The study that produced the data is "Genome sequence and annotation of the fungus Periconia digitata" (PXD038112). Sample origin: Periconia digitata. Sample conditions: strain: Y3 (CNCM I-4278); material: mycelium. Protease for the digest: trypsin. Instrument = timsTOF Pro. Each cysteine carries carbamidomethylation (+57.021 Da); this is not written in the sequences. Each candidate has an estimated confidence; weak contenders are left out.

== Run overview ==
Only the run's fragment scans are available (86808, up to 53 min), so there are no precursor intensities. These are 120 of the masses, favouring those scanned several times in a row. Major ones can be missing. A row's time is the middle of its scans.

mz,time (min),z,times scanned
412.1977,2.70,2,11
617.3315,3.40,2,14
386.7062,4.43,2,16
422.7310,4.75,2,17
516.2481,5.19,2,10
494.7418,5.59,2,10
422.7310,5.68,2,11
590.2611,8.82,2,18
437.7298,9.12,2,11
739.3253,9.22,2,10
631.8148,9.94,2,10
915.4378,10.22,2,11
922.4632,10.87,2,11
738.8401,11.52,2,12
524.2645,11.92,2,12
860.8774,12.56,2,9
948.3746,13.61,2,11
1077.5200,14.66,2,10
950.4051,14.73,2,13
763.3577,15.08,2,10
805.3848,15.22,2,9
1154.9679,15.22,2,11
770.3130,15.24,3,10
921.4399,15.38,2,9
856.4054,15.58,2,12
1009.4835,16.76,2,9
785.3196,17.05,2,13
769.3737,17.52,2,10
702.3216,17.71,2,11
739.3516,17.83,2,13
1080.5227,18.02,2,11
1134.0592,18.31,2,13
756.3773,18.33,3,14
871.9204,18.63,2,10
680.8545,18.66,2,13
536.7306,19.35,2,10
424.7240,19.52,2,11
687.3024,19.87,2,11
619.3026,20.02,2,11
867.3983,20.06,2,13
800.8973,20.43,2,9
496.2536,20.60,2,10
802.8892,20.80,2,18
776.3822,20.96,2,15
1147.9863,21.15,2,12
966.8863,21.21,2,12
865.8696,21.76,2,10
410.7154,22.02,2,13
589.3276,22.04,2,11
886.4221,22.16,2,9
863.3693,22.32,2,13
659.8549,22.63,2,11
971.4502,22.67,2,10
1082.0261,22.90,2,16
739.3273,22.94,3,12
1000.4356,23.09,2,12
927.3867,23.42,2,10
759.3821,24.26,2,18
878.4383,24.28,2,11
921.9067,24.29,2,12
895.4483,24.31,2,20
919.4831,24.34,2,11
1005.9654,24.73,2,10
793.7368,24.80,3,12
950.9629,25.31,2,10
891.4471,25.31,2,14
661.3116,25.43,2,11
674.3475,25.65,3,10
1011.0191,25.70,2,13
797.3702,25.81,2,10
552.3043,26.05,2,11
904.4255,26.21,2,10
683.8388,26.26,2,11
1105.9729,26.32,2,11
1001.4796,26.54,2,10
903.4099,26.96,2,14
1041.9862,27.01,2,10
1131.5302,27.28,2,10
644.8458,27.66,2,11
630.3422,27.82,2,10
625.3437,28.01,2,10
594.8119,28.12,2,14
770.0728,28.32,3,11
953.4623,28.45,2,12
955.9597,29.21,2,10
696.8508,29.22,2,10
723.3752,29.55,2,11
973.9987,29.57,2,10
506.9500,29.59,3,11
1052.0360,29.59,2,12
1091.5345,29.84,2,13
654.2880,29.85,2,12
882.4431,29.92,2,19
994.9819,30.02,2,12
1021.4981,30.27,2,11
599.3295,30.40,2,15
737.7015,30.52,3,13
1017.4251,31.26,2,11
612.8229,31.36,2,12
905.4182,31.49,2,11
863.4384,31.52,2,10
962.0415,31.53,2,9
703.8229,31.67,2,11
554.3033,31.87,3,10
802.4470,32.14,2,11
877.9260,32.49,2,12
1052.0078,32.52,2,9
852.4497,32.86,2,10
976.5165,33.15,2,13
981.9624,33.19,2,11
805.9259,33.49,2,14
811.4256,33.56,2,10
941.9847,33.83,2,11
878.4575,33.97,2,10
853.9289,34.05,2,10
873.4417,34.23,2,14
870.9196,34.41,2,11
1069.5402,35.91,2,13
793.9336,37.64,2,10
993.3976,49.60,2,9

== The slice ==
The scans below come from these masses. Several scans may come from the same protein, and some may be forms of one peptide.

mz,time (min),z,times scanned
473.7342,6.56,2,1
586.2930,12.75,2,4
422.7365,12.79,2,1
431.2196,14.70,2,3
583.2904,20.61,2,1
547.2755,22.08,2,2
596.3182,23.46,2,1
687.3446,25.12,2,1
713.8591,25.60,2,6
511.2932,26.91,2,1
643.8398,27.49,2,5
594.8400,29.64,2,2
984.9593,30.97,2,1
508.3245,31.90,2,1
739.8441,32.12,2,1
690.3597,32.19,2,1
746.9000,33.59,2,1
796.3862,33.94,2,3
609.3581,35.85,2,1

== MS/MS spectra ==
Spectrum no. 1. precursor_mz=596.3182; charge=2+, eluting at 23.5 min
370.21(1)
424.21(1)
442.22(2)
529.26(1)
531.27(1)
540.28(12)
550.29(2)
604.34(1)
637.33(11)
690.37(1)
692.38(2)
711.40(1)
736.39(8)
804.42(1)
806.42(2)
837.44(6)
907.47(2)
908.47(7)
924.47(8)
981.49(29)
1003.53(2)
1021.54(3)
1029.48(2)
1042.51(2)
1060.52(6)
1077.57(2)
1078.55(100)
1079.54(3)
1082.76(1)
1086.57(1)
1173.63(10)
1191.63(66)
Possible sequences:
#1 IPGSTVSFVER, probability 99%
Protein: Eukaryotic translation initiation factor 3 subunit C (NIP1, A0A9W4XYQ9)
Identified fragments:
442.22,internal PGSTV
529.26,internal PGSTVS
531.27,y10-17(2+)
550.29,y4
637.33,y5
736.39,y6
837.44,y7
924.47,y8
981.49,y9
1060.52,y10-18
1078.55,y10
1191.63,precursor

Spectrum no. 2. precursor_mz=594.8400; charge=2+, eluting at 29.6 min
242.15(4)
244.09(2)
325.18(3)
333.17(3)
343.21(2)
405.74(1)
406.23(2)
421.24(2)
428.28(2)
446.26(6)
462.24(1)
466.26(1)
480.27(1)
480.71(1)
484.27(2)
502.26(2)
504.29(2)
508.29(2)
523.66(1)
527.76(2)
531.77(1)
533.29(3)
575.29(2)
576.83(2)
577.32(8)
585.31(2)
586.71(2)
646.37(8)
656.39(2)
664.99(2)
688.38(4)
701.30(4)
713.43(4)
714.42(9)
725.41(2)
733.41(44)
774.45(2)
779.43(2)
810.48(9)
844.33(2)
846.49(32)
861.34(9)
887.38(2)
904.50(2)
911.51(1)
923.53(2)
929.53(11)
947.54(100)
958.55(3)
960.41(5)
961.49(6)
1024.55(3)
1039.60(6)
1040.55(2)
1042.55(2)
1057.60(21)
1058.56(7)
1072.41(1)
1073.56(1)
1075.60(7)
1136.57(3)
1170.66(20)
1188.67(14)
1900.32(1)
Possible sequences:
#1 LQTLSLSLADK, probability 99%
Protein: Eukaryotic translation initiation factor 3 subunit C (NIP1, A0A9W4XYQ9)
Identified fragments:
242.15,b2
325.18,b3-18
333.17,y3
446.26,y4
533.29,y5
646.37,y6
656.39,b6
725.41,b7-18
733.41,y7
846.49,y8
929.53,y9-18
947.54,y9
1024.55,b10-18
1058.56,y10-17
1075.60,y10

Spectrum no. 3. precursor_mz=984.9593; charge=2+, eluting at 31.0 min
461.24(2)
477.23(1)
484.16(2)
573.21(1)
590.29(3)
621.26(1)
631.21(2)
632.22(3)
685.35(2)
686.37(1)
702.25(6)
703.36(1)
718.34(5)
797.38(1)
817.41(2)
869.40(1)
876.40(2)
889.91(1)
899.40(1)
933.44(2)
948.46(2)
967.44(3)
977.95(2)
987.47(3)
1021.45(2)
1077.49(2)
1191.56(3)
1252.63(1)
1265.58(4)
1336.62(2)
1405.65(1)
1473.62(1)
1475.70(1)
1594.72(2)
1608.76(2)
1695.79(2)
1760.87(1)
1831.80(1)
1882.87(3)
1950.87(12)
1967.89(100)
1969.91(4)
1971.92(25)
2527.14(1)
Possible sequences:
#1 FDLTSGTGNQMVQEQWK, probability 90%
Protein: Eukaryotic translation initiation factor 3 subunit C (NIP1, A0A9W4XYQ9)
Identified fragments:
461.24,y3
477.23,b4
590.29,y4
718.34,y5
797.38,y14(2+)
817.41,y6
948.46,y7
1021.45,b10
1405.65,y12

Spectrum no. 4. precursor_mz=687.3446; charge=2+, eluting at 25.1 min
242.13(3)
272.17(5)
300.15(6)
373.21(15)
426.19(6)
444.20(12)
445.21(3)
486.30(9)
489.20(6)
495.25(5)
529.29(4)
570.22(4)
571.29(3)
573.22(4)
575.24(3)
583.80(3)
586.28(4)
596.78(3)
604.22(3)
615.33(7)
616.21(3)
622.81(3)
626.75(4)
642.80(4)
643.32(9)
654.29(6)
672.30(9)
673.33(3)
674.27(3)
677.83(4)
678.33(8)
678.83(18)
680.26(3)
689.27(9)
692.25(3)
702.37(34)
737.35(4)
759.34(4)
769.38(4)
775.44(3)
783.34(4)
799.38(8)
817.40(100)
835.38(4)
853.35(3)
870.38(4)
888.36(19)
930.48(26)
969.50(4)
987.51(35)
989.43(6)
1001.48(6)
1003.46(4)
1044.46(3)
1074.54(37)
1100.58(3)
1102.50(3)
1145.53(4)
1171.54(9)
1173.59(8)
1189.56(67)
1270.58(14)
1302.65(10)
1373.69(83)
Possible sequences:
#1 AIDSGLDSEITPR, probability 99%
Protein: Eukaryotic translation initiation factor 3 subunit C (NIP1, A0A9W4XYQ9)
Identified fragments:
272.17,y2
300.15,b3
373.21,y3
426.19,b5-18
444.20,b5
486.30,y4
586.28,y11-18(2+)
643.32,y12-17(2+)
654.29,b7-18
678.33,precursor-18(2+)
678.83,precursor-17(2+)
702.37,y6
759.34,b8
799.38,y7-18
817.40,y7
870.38,b9-18
930.48,y8
969.50,y9-18
987.51,y9
1001.48,b10
1074.54,y10
1102.50,b11
1171.54,y11-18
1189.56,y11
1302.65,y12
1373.69,precursor

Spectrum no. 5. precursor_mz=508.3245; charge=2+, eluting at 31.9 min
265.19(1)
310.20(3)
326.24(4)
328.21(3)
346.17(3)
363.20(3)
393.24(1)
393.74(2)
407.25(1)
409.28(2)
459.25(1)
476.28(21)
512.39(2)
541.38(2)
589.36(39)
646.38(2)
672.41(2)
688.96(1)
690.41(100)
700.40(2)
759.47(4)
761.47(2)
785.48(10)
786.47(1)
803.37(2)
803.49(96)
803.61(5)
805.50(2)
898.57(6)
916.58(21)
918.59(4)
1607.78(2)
Possible sequences:
#1 VLLTLISTR, probability 99%
Protein: Eukaryotic translation initiation factor 3 subunit C (NIP1, A0A9W4XYQ9)
Identified fragments:
326.24,b3
346.17,y3-17
363.20,y3
393.24,y7-18(2+)
409.28,b4-18
459.25,y4-17
476.28,y4
589.36,y5
672.41,y6-18
690.41,y6
785.48,y7-18
786.47,y7-17
803.49,y7
898.57,y8-18
916.58,y8

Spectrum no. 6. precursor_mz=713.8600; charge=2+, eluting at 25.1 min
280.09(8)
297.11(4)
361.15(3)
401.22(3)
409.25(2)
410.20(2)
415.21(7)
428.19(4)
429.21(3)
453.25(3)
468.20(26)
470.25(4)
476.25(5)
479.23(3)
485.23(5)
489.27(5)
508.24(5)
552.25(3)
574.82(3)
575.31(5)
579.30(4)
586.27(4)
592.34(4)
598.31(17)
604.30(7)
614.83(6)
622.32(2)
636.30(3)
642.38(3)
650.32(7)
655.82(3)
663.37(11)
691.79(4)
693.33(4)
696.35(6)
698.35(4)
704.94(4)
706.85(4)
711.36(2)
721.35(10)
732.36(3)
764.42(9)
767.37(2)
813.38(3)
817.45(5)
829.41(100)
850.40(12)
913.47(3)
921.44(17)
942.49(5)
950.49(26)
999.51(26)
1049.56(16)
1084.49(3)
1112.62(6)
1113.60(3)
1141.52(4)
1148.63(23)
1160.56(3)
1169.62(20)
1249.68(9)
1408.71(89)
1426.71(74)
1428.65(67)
Possible sequences:
#1 QEGLGLPQDSLNR, probability 99%
Protein: Eukaryotic translation initiation factor 3 subunit C (NIP1, A0A9W4XYQ9)
Identified fragments:
297.11,b3-18
410.20,b4-18
415.21,y7(2+)
468.20,b5-17
485.23,b5
489.27,y4
598.31,b6
604.30,y5
732.36,y6
829.41,y7
942.49,y8
999.51,y9
1169.62,y11
1426.71,precursor
Likely also present: TGEGYAEAAAAFDR/2 at m/z 714.82, with y6 650.32, y7 721.35, y8 850.40, y10 1084.49, y11 1141.52

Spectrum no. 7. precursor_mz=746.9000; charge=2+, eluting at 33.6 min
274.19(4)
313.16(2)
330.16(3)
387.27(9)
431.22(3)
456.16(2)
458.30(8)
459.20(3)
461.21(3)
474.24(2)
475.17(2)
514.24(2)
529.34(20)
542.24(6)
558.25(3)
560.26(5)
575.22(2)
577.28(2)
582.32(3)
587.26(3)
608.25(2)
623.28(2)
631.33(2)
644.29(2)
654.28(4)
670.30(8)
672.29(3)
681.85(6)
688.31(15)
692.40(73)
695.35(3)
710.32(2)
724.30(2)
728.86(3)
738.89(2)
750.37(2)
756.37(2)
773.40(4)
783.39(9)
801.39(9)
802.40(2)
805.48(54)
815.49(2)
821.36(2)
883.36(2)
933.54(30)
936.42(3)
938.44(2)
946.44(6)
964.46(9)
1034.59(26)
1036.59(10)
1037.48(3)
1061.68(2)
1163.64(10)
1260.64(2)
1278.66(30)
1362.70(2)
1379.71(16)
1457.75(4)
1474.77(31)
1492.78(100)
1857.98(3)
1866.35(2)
Possible sequences:
#1 LTDETQLYAALVR, probability 99%
Protein: Eukaryotic translation initiation factor 3 subunit C (NIP1, A0A9W4XYQ9)
Identified fragments:
274.19,y2
330.16,b3
387.27,y3
458.30,y4
459.20,b4
529.34,y5
542.24,b5-18
560.26,b5
582.32,y10(2+)
631.33,y11-17(2+)
670.30,b6-18
681.85,y12-17(2+)
688.31,b6
692.40,y6
773.40,a7
783.39,b7-18
801.39,b7
805.48,y7
933.54,y8
946.44,b8-18
964.46,b8
1034.59,y9
1163.64,y10
1260.64,y11-18
1278.66,y11
1362.70,y12-17
1379.71,y12

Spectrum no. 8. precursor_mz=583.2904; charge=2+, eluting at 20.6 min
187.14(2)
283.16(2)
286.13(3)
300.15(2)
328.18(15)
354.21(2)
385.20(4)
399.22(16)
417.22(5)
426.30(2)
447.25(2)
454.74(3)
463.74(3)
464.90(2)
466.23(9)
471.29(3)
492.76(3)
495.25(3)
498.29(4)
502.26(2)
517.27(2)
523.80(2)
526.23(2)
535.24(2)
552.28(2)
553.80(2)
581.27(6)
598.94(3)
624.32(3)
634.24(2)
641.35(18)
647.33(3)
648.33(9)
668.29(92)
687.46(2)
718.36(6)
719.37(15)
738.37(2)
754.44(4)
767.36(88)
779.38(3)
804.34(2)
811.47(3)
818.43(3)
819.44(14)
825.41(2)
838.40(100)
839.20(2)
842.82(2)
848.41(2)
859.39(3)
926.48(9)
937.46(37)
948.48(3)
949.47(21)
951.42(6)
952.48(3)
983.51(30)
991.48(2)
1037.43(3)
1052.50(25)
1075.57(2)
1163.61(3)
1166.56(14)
Possible sequences:
#1 LDVAVSDYQR, probability 99%
Protein: Eukaryotic translation initiation factor 3 subunit C (NIP1, A0A9W4XYQ9)
Identified fragments:
328.18,b3
385.20,internal DVAV
399.22,b4
466.23,y3
498.29,b5
581.27,y4
668.29,y5
767.36,y6
838.40,y7
937.46,y8
991.48,b9
1052.50,y9

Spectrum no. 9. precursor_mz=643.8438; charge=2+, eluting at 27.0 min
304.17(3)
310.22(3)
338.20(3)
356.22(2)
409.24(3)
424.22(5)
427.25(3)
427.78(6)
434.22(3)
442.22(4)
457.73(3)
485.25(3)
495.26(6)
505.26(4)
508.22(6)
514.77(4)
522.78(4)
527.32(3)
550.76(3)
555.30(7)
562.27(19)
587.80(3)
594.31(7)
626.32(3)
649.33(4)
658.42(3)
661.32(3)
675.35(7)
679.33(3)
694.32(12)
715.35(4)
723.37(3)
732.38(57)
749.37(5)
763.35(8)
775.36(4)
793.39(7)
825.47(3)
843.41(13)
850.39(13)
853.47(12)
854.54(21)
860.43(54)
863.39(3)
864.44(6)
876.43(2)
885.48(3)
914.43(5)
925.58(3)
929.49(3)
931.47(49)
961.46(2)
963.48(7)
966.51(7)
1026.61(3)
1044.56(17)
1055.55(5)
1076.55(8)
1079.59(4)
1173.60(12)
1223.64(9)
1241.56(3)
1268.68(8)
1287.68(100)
Possible sequences:
#1 ELLAQGLQMQR, probability 99%
Protein: Eukaryotic translation initiation factor 3 subunit C (NIP1, A0A9W4XYQ9)
Identified fragments:
338.20,b3-18
356.22,b3
409.24,b4-18
427.25,b4
434.22,y3
457.73,y8-17(2+)
522.78,y9(2+)
527.32,a5
555.30,b5
562.27,y4
594.31,b6-18
675.35,y5
715.35,y6-17
732.38,y6
843.41,y7-17
853.47,b8
860.43,y7
914.43,y8-17
931.47,y8
966.51,b9-18
1044.56,y9

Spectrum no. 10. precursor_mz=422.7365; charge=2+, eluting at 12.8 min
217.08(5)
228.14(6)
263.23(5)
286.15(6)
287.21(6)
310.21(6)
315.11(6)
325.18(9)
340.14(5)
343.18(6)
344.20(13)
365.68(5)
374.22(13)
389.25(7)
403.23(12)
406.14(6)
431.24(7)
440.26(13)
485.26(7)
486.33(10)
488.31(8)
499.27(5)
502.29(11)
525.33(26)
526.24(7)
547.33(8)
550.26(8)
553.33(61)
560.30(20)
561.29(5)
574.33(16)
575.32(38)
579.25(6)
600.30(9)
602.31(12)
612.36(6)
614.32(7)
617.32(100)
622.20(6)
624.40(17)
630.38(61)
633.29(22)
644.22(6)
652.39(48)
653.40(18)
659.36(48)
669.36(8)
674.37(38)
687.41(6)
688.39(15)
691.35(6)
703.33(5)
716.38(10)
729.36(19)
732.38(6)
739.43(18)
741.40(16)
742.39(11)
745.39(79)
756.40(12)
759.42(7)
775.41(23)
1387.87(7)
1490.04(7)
Possible sequences:
#1 KVDPIVSS, probability 99%
Protein: Eukaryotic translation initiation factor 3 subunit C (NIP1, A0A9W4XYQ9)
Identified fragments:
310.21,internal PIV
440.26,b4
502.29,y5
553.33,b5
617.32,y6
624.40,a6
652.39,b6
716.38,y7
739.43,b7

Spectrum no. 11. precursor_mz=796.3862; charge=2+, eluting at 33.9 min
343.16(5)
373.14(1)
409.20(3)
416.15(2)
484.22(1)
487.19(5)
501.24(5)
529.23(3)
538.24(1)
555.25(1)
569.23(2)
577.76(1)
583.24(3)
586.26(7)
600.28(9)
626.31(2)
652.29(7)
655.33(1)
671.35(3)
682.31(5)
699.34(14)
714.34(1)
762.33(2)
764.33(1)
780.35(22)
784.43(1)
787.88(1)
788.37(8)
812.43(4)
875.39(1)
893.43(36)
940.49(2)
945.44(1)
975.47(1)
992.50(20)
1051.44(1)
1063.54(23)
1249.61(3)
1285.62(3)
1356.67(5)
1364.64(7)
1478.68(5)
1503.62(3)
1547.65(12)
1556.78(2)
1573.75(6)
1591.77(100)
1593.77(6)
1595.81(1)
Possible sequences:
#1 INDWAVIQDQFDK, probability 99%
Protein: Eukaryotic translation initiation factor 3 subunit C (NIP1, A0A9W4XYQ9)
Identified fragments:
343.16,b3
373.14,internal DWA
409.20,y3
416.15,internal NDW
487.19,internal NDWA
501.24,a4
529.23,b4
583.24,b5-17
600.28,b5
652.29,y5
671.35,a6
682.31,b6-17
699.34,b6
762.33,y6-18
780.35,y6
784.43,a7
787.88,precursor-17(2+)
812.43,b7
893.43,y7
940.49,b8
975.47,y8-17
992.50,y8
1063.54,y9
1249.61,y10
1364.64,y11
1478.68,y12
1591.77,precursor

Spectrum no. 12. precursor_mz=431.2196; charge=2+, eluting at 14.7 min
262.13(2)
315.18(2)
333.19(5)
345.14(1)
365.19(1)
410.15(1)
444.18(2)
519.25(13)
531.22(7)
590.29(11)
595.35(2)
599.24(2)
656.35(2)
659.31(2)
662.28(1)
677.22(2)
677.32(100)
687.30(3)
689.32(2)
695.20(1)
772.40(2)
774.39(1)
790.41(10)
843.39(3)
Possible sequences:
#1 ALSAGEWK, probability 98%
Protein: Eukaryotic translation initiation factor 3 subunit C (NIP1, A0A9W4XYQ9)
Identified fragments:
333.19,y2
345.14,internal SAGE
444.18,internal AGEW
519.25,y4
590.29,y5
659.31,y6-18
677.32,y6
772.40,y7-18
790.41,y7

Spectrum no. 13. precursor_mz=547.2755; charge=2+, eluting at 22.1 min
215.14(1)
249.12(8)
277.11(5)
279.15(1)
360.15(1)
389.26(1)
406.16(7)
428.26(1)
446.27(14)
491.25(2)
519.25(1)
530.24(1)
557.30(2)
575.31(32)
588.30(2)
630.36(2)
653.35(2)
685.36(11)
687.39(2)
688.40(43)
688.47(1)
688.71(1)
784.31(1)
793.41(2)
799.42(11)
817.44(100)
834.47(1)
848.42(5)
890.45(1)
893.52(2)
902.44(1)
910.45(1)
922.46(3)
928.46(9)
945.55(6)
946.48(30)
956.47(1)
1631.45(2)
Possible sequences:
#1 FEELEGTIR, probability 99%
Protein: Eukaryotic translation initiation factor 3 subunit C (NIP1, A0A9W4XYQ9)
Identified fragments:
215.14,internal TI
249.12,a2
277.11,b2
279.15,y5-18(2+)
406.16,b3
428.26,y4-18
446.27,y4
491.25,a4
519.25,b4
557.30,y5-18
575.31,y5
688.40,y6
799.42,y7-18
817.44,y7
928.46,y8-18
946.48,y8

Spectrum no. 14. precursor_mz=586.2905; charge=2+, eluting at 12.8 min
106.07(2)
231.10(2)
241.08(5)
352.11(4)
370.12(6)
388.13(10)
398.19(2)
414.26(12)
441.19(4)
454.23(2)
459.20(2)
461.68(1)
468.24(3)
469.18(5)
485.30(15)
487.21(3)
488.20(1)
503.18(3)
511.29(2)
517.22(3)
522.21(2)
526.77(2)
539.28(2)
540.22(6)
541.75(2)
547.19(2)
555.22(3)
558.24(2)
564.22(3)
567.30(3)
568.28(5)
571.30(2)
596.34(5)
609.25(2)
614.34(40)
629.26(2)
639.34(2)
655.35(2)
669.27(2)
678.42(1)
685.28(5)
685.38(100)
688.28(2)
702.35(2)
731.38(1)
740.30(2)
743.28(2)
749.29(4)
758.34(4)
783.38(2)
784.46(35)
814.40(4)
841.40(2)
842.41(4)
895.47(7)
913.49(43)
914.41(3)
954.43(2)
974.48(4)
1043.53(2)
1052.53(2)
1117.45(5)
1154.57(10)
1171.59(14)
Possible sequences:
#1 EEEVAEAPVAK, probability 99%
Protein: Eukaryotic translation initiation factor 3 subunit C (NIP1, A0A9W4XYQ9)
Identified fragments:
231.10,a2
241.08,b2-18
370.12,b3-18
388.13,b3
414.26,y4
469.18,b4-18
485.30,y5
540.22,b5-18
558.24,b5
596.34,y6-18
614.34,y6
669.27,b6-18
685.38,y7
740.30,b7-18
784.46,y8
895.47,y9-18
913.49,y9
954.43,b9

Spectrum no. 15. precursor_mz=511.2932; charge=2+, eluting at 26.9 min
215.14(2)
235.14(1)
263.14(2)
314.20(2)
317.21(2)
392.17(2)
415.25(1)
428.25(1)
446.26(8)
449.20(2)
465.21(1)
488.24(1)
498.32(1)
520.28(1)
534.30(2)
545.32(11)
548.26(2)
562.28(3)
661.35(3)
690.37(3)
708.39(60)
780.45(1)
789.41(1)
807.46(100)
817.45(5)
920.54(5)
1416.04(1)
Possible sequences:
#1 TLVYVEGLK, probability 99%
Protein: Eukaryotic translation initiation factor 3 subunit C (NIP1, A0A9W4XYQ9)
Identified fragments:
215.14,b2
235.14,internal VY-28
263.14,internal VY
314.20,b3
317.21,y3
428.25,y4-18
446.26,y4
449.20,internal YVEG
545.32,y5
690.37,y6-18
708.39,y6
807.46,y7
920.54,y8

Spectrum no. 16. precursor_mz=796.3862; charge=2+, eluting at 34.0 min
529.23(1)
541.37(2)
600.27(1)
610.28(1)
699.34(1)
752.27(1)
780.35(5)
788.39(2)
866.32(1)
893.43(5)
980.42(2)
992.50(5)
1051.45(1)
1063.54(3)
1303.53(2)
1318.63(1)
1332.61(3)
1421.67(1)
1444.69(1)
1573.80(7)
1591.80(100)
Same precursor as scan 11 and at about the same time. Recurring here: scan 11's b4, b5, b6, y6, y7, y8 and y9.
Possible sequences:
#1 INDWAVIQDQFDK, probability 90%
Protein: Eukaryotic translation initiation factor 3 subunit C (NIP1, A0A9W4XYQ9)
Identified fragments:
529.23,b4
600.27,b5
699.34,b6
780.35,y6
893.43,y7
992.50,y8
1063.54,y9

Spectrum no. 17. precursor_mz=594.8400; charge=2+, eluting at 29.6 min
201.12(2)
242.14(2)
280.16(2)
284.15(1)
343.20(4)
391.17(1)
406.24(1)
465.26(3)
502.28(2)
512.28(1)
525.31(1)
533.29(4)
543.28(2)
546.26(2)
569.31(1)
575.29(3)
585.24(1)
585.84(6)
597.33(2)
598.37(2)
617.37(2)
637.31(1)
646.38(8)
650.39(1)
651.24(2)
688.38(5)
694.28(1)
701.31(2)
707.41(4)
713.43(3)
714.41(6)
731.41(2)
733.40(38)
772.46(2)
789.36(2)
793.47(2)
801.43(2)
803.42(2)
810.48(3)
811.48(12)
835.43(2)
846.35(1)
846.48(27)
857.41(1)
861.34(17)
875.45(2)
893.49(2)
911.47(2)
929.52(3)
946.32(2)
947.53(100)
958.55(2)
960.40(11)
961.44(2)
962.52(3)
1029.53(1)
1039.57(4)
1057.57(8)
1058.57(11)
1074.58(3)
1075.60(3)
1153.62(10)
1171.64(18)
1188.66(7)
Same precursor as scan 2 and at about the same time. Shared peaks include scan 2's y5, y6, y7, y8, y9 and y10.
Possible sequences:
#1 LQTLSLSLADK, probability 99%
Protein: Eukaryotic translation initiation factor 3 subunit C (NIP1, A0A9W4XYQ9)
Identified fragments:
343.20,b3
525.31,b5-18
533.29,y5
585.84,precursor-18(2+)
646.38,y6
733.40,y7
846.48,y8
929.52,y9-18
947.53,y9
1057.57,y10-18
1058.57,y10-17
1075.60,y10

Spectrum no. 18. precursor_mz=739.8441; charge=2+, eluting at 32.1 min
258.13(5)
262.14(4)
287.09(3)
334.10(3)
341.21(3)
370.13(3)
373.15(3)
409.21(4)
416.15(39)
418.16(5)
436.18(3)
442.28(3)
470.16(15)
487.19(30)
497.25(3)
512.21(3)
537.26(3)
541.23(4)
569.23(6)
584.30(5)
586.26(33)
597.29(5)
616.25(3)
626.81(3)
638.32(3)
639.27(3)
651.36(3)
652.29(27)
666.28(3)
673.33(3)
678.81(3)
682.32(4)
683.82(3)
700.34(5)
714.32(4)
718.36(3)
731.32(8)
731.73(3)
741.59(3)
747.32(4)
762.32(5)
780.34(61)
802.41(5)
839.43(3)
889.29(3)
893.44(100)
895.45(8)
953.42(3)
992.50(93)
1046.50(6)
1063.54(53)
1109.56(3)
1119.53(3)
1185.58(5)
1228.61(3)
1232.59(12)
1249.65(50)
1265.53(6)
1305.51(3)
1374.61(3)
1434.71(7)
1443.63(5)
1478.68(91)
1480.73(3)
Against scan 11, the neutral mass is about 113.08 Da lighter. Shared peaks include scan 11's y3, y5, y6, y7, y8 and y9. Shifted by that mass: scan 11's b4 to 416.15 (b3 here), b5 to 487.19 (b4 here), b6 to 586.26 (b5 here).
Possible sequences:
#1 NDWAVIQDQFDK, probability 99%
Protein: Eukaryotic translation initiation factor 3 subunit C (NIP1, A0A9W4XYQ9)
Identified fragments:
262.14,y2
373.15,internal DWA
409.21,y3
416.15,b3
470.16,b4-17
487.19,b4
537.26,y4
569.23,b5-17
586.26,b5
652.29,y5
682.32,b6-17
731.32,precursor-17(2+)
780.34,y6
893.44,y7
992.50,y8
1046.50,y9-17
1063.54,y9
1232.59,y10-17
1478.68,precursor

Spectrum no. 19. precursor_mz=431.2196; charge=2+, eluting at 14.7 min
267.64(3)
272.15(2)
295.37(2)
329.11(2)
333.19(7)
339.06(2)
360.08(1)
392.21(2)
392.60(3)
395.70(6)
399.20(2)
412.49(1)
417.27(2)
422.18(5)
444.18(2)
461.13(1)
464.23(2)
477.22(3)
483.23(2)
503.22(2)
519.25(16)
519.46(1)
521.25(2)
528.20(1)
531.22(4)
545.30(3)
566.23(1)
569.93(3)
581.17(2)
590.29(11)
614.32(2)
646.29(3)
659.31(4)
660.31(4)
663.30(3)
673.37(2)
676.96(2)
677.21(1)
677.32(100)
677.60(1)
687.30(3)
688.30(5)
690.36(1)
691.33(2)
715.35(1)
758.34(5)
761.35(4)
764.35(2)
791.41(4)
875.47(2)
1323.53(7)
Same precursor as scan 12 and at about the same time. Shared peaks include scan 12's y2, y4, y5 and y6.
Possible sequences:
#1 ALSAGEWK, probability 98%
Protein: Eukaryotic translation initiation factor 3 subunit C (NIP1, A0A9W4XYQ9)
Identified fragments:
333.19,y2
395.70,y7(2+)
444.18,internal AGEW
519.25,y4
590.29,y5
659.31,y6-18
677.32,y6

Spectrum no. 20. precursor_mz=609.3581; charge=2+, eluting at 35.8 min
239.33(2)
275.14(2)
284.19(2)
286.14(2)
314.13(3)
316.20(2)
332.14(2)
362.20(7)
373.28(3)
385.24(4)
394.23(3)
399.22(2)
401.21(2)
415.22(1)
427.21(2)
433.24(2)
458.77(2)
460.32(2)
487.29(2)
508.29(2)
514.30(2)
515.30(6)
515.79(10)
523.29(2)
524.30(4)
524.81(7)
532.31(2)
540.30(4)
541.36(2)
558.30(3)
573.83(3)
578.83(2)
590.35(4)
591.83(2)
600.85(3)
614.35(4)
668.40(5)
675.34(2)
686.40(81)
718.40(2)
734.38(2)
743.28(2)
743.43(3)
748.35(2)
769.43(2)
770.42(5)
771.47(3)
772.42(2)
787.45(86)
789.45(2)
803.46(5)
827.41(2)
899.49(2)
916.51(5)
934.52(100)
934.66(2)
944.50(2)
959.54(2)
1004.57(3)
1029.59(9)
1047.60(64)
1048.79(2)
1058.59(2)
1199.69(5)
Possible sequences:
#1 AVLFTPESILK, probability 99%
Protein: Eukaryotic translation initiation factor 3 subunit C (NIP1, A0A9W4XYQ9)
Identified fragments:
284.19,b3
362.20,internal LFT
373.28,y3
394.23,y7(2+)
460.32,y4
514.30,b5-18
515.30,y9-18(2+)
515.79,y9-17(2+)
524.30,y9(2+)
532.31,b5
540.30,internal PESIL
573.83,y10(2+)
600.85,precursor-17(2+)
668.40,y6-18
686.40,y6
769.43,y7-18
770.42,y7-17
787.45,y7
916.51,y8-18
934.52,y8
1029.59,y9-18
1047.60,y9

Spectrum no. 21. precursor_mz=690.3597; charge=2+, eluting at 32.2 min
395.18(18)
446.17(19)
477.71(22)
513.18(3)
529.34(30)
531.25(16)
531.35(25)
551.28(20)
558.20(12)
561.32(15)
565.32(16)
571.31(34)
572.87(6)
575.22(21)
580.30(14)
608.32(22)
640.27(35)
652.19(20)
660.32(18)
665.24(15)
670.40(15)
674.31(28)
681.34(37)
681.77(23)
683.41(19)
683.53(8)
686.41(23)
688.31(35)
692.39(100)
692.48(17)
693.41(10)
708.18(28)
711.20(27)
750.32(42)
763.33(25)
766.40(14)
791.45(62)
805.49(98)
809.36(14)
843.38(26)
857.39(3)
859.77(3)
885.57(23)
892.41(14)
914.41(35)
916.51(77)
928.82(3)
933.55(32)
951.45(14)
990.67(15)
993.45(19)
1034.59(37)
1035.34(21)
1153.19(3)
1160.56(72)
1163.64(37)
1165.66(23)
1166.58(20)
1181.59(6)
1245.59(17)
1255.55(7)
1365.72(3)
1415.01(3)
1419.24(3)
Compared with scan 7, this peptide measures about 113.08 Da lighter. The peaks in common include scan 7's y5, y7, y8, y9 and y10. Shifted by that mass: that scan's b6 to 575.22 (b5 here), b7 to 688.31 (b6 here).
Possible sequences:
#1 TDETQLYAALVR, probability 99%
Protein: Eukaryotic translation initiation factor 3 subunit C (NIP1, A0A9W4XYQ9)
Identified fragments:
529.34,y5
558.20,b5-17
575.22,b5
660.32,a6
681.34,precursor-18(2+)
688.31,b6
805.49,y7
933.55,y8
993.45,b9
1034.59,y9
1163.64,y10

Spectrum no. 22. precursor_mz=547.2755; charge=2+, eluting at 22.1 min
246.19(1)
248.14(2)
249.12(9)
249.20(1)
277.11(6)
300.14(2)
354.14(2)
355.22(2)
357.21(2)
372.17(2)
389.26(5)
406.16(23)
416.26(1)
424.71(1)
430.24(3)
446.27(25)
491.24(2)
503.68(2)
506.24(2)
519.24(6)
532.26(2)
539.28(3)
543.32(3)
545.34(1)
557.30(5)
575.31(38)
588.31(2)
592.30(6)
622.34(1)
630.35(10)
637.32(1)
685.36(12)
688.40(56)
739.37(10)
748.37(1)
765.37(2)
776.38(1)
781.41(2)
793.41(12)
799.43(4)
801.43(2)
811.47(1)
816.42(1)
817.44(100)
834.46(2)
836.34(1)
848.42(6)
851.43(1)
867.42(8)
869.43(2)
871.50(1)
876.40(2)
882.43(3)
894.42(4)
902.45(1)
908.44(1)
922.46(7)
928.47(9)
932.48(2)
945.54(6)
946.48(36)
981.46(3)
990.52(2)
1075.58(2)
The same precursor as scan 13 and at about the same time. Shared peaks include that scan's b2, b3, b4, y4, y5, y6, y7 and y8.
Possible sequences:
#1 FEELEGTIR, probability 99%
Protein: Eukaryotic translation initiation factor 3 subunit C (NIP1, A0A9W4XYQ9)
Identified fragments:
249.12,a2
277.11,b2
406.16,b3
446.27,y4
491.24,a4
519.24,b4
557.30,y5-18
575.31,y5
688.40,y6
799.43,y7-18
817.44,y7
928.47,y8-18
946.48,y8

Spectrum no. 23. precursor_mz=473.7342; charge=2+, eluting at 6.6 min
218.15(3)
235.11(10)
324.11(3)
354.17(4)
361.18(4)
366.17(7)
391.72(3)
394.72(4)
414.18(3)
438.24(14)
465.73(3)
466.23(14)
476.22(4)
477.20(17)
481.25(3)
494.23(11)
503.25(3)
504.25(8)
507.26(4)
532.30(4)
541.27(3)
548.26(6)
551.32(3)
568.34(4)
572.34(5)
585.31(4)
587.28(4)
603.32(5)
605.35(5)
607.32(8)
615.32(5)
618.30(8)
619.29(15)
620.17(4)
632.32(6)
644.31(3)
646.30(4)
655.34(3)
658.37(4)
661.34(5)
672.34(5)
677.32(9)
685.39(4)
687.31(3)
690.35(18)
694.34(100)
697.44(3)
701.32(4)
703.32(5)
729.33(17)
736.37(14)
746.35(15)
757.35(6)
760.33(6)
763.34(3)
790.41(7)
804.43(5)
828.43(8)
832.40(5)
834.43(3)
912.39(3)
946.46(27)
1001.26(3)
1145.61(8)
Possible sequences:
#1 SLQHIDPH, probability 95%
Protein: Eukaryotic translation initiation factor 3 subunit C (NIP1, A0A9W4XYQ9)
Identified fragments:
438.24,a4
466.23,b4
494.23,internal QHID
618.30,y5
677.32,b6-17
694.34,b6
729.33,y6-17
746.35,y6
946.46,precursor

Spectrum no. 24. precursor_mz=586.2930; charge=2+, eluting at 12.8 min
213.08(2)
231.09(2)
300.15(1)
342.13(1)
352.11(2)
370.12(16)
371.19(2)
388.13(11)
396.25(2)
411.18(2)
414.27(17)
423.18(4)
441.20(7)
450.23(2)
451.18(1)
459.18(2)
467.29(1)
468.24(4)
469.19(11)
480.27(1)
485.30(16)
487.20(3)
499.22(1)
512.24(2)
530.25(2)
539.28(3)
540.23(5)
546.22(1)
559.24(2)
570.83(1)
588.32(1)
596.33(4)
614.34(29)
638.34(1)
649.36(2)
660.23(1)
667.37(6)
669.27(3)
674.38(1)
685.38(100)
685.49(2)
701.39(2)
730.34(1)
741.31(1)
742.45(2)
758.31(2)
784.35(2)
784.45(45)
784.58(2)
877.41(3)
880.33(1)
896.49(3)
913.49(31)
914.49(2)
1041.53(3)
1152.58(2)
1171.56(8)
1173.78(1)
The same precursor as scan 14 and at about the same time. The peaks in common include scan 14's b3, y4, y5, y6, y7, y8 and y9.
Possible sequences:
#1 EEEVAEAPVAK, probability 99%
Protein: Eukaryotic translation initiation factor 3 subunit C (NIP1, A0A9W4XYQ9)
Identified fragments:
231.09,a2
300.15,internal EVA
370.12,b3-18
371.19,internal VAEA
388.13,b3
414.27,y4
469.19,b4-18
485.30,y5
487.20,b4
540.23,b5-18
596.33,y6-18
614.34,y6
667.37,y7-18
669.27,b6-18
685.38,y7
758.31,b7
784.45,y8
913.49,y9

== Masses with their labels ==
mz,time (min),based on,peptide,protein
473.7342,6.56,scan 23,SLQHIDPH,NIP1
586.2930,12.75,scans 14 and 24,EEEVAEAPVAK,NIP1
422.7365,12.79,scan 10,KVDPIVSS,NIP1
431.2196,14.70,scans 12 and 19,ALSAGEWK,NIP1
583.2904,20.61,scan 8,LDVAVSDYQR,NIP1
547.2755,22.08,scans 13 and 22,FEELEGTIR,NIP1
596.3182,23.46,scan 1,IPGSTVSFVER,NIP1
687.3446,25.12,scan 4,AIDSGLDSEITPR,NIP1
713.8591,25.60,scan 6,QEGLGLPQDSLNR,NIP1
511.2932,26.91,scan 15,TLVYVEGLK,NIP1
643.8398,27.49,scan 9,ELLAQGLQMQR,NIP1
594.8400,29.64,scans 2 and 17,LQTLSLSLADK,NIP1
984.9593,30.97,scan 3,FDLTSGTGNQMVQEQWK,NIP1
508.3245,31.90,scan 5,VLLTLISTR,NIP1
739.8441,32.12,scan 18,NDWAVIQDQFDK,NIP1
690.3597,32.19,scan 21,TDETQLYAALVR,NIP1
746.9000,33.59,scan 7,LTDETQLYAALVR,NIP1
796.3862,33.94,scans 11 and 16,INDWAVIQDQFDK,NIP1
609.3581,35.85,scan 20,AVLFTPESILK,NIP1

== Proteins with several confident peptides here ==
- Scans 1, 2, 3, 4, 5, 6, 7, 8, 9, 10, 11, 12, 13, 14, 15, 16, 17, 18, 19, 20, 21, 22, 23 and 24: 19 peptides of Eukaryotic translation initiation factor 3 subunit C (NIP1, A0A9W4XYQ9). These scans cover residues 87-95, 103-115, 199-209, 213-220, 239-249, 276-285, 288-313, 358-368, 376-383, 391-412, 414-426, 453-465, 570-580, 671-678 and 777-787 of its 855 residues.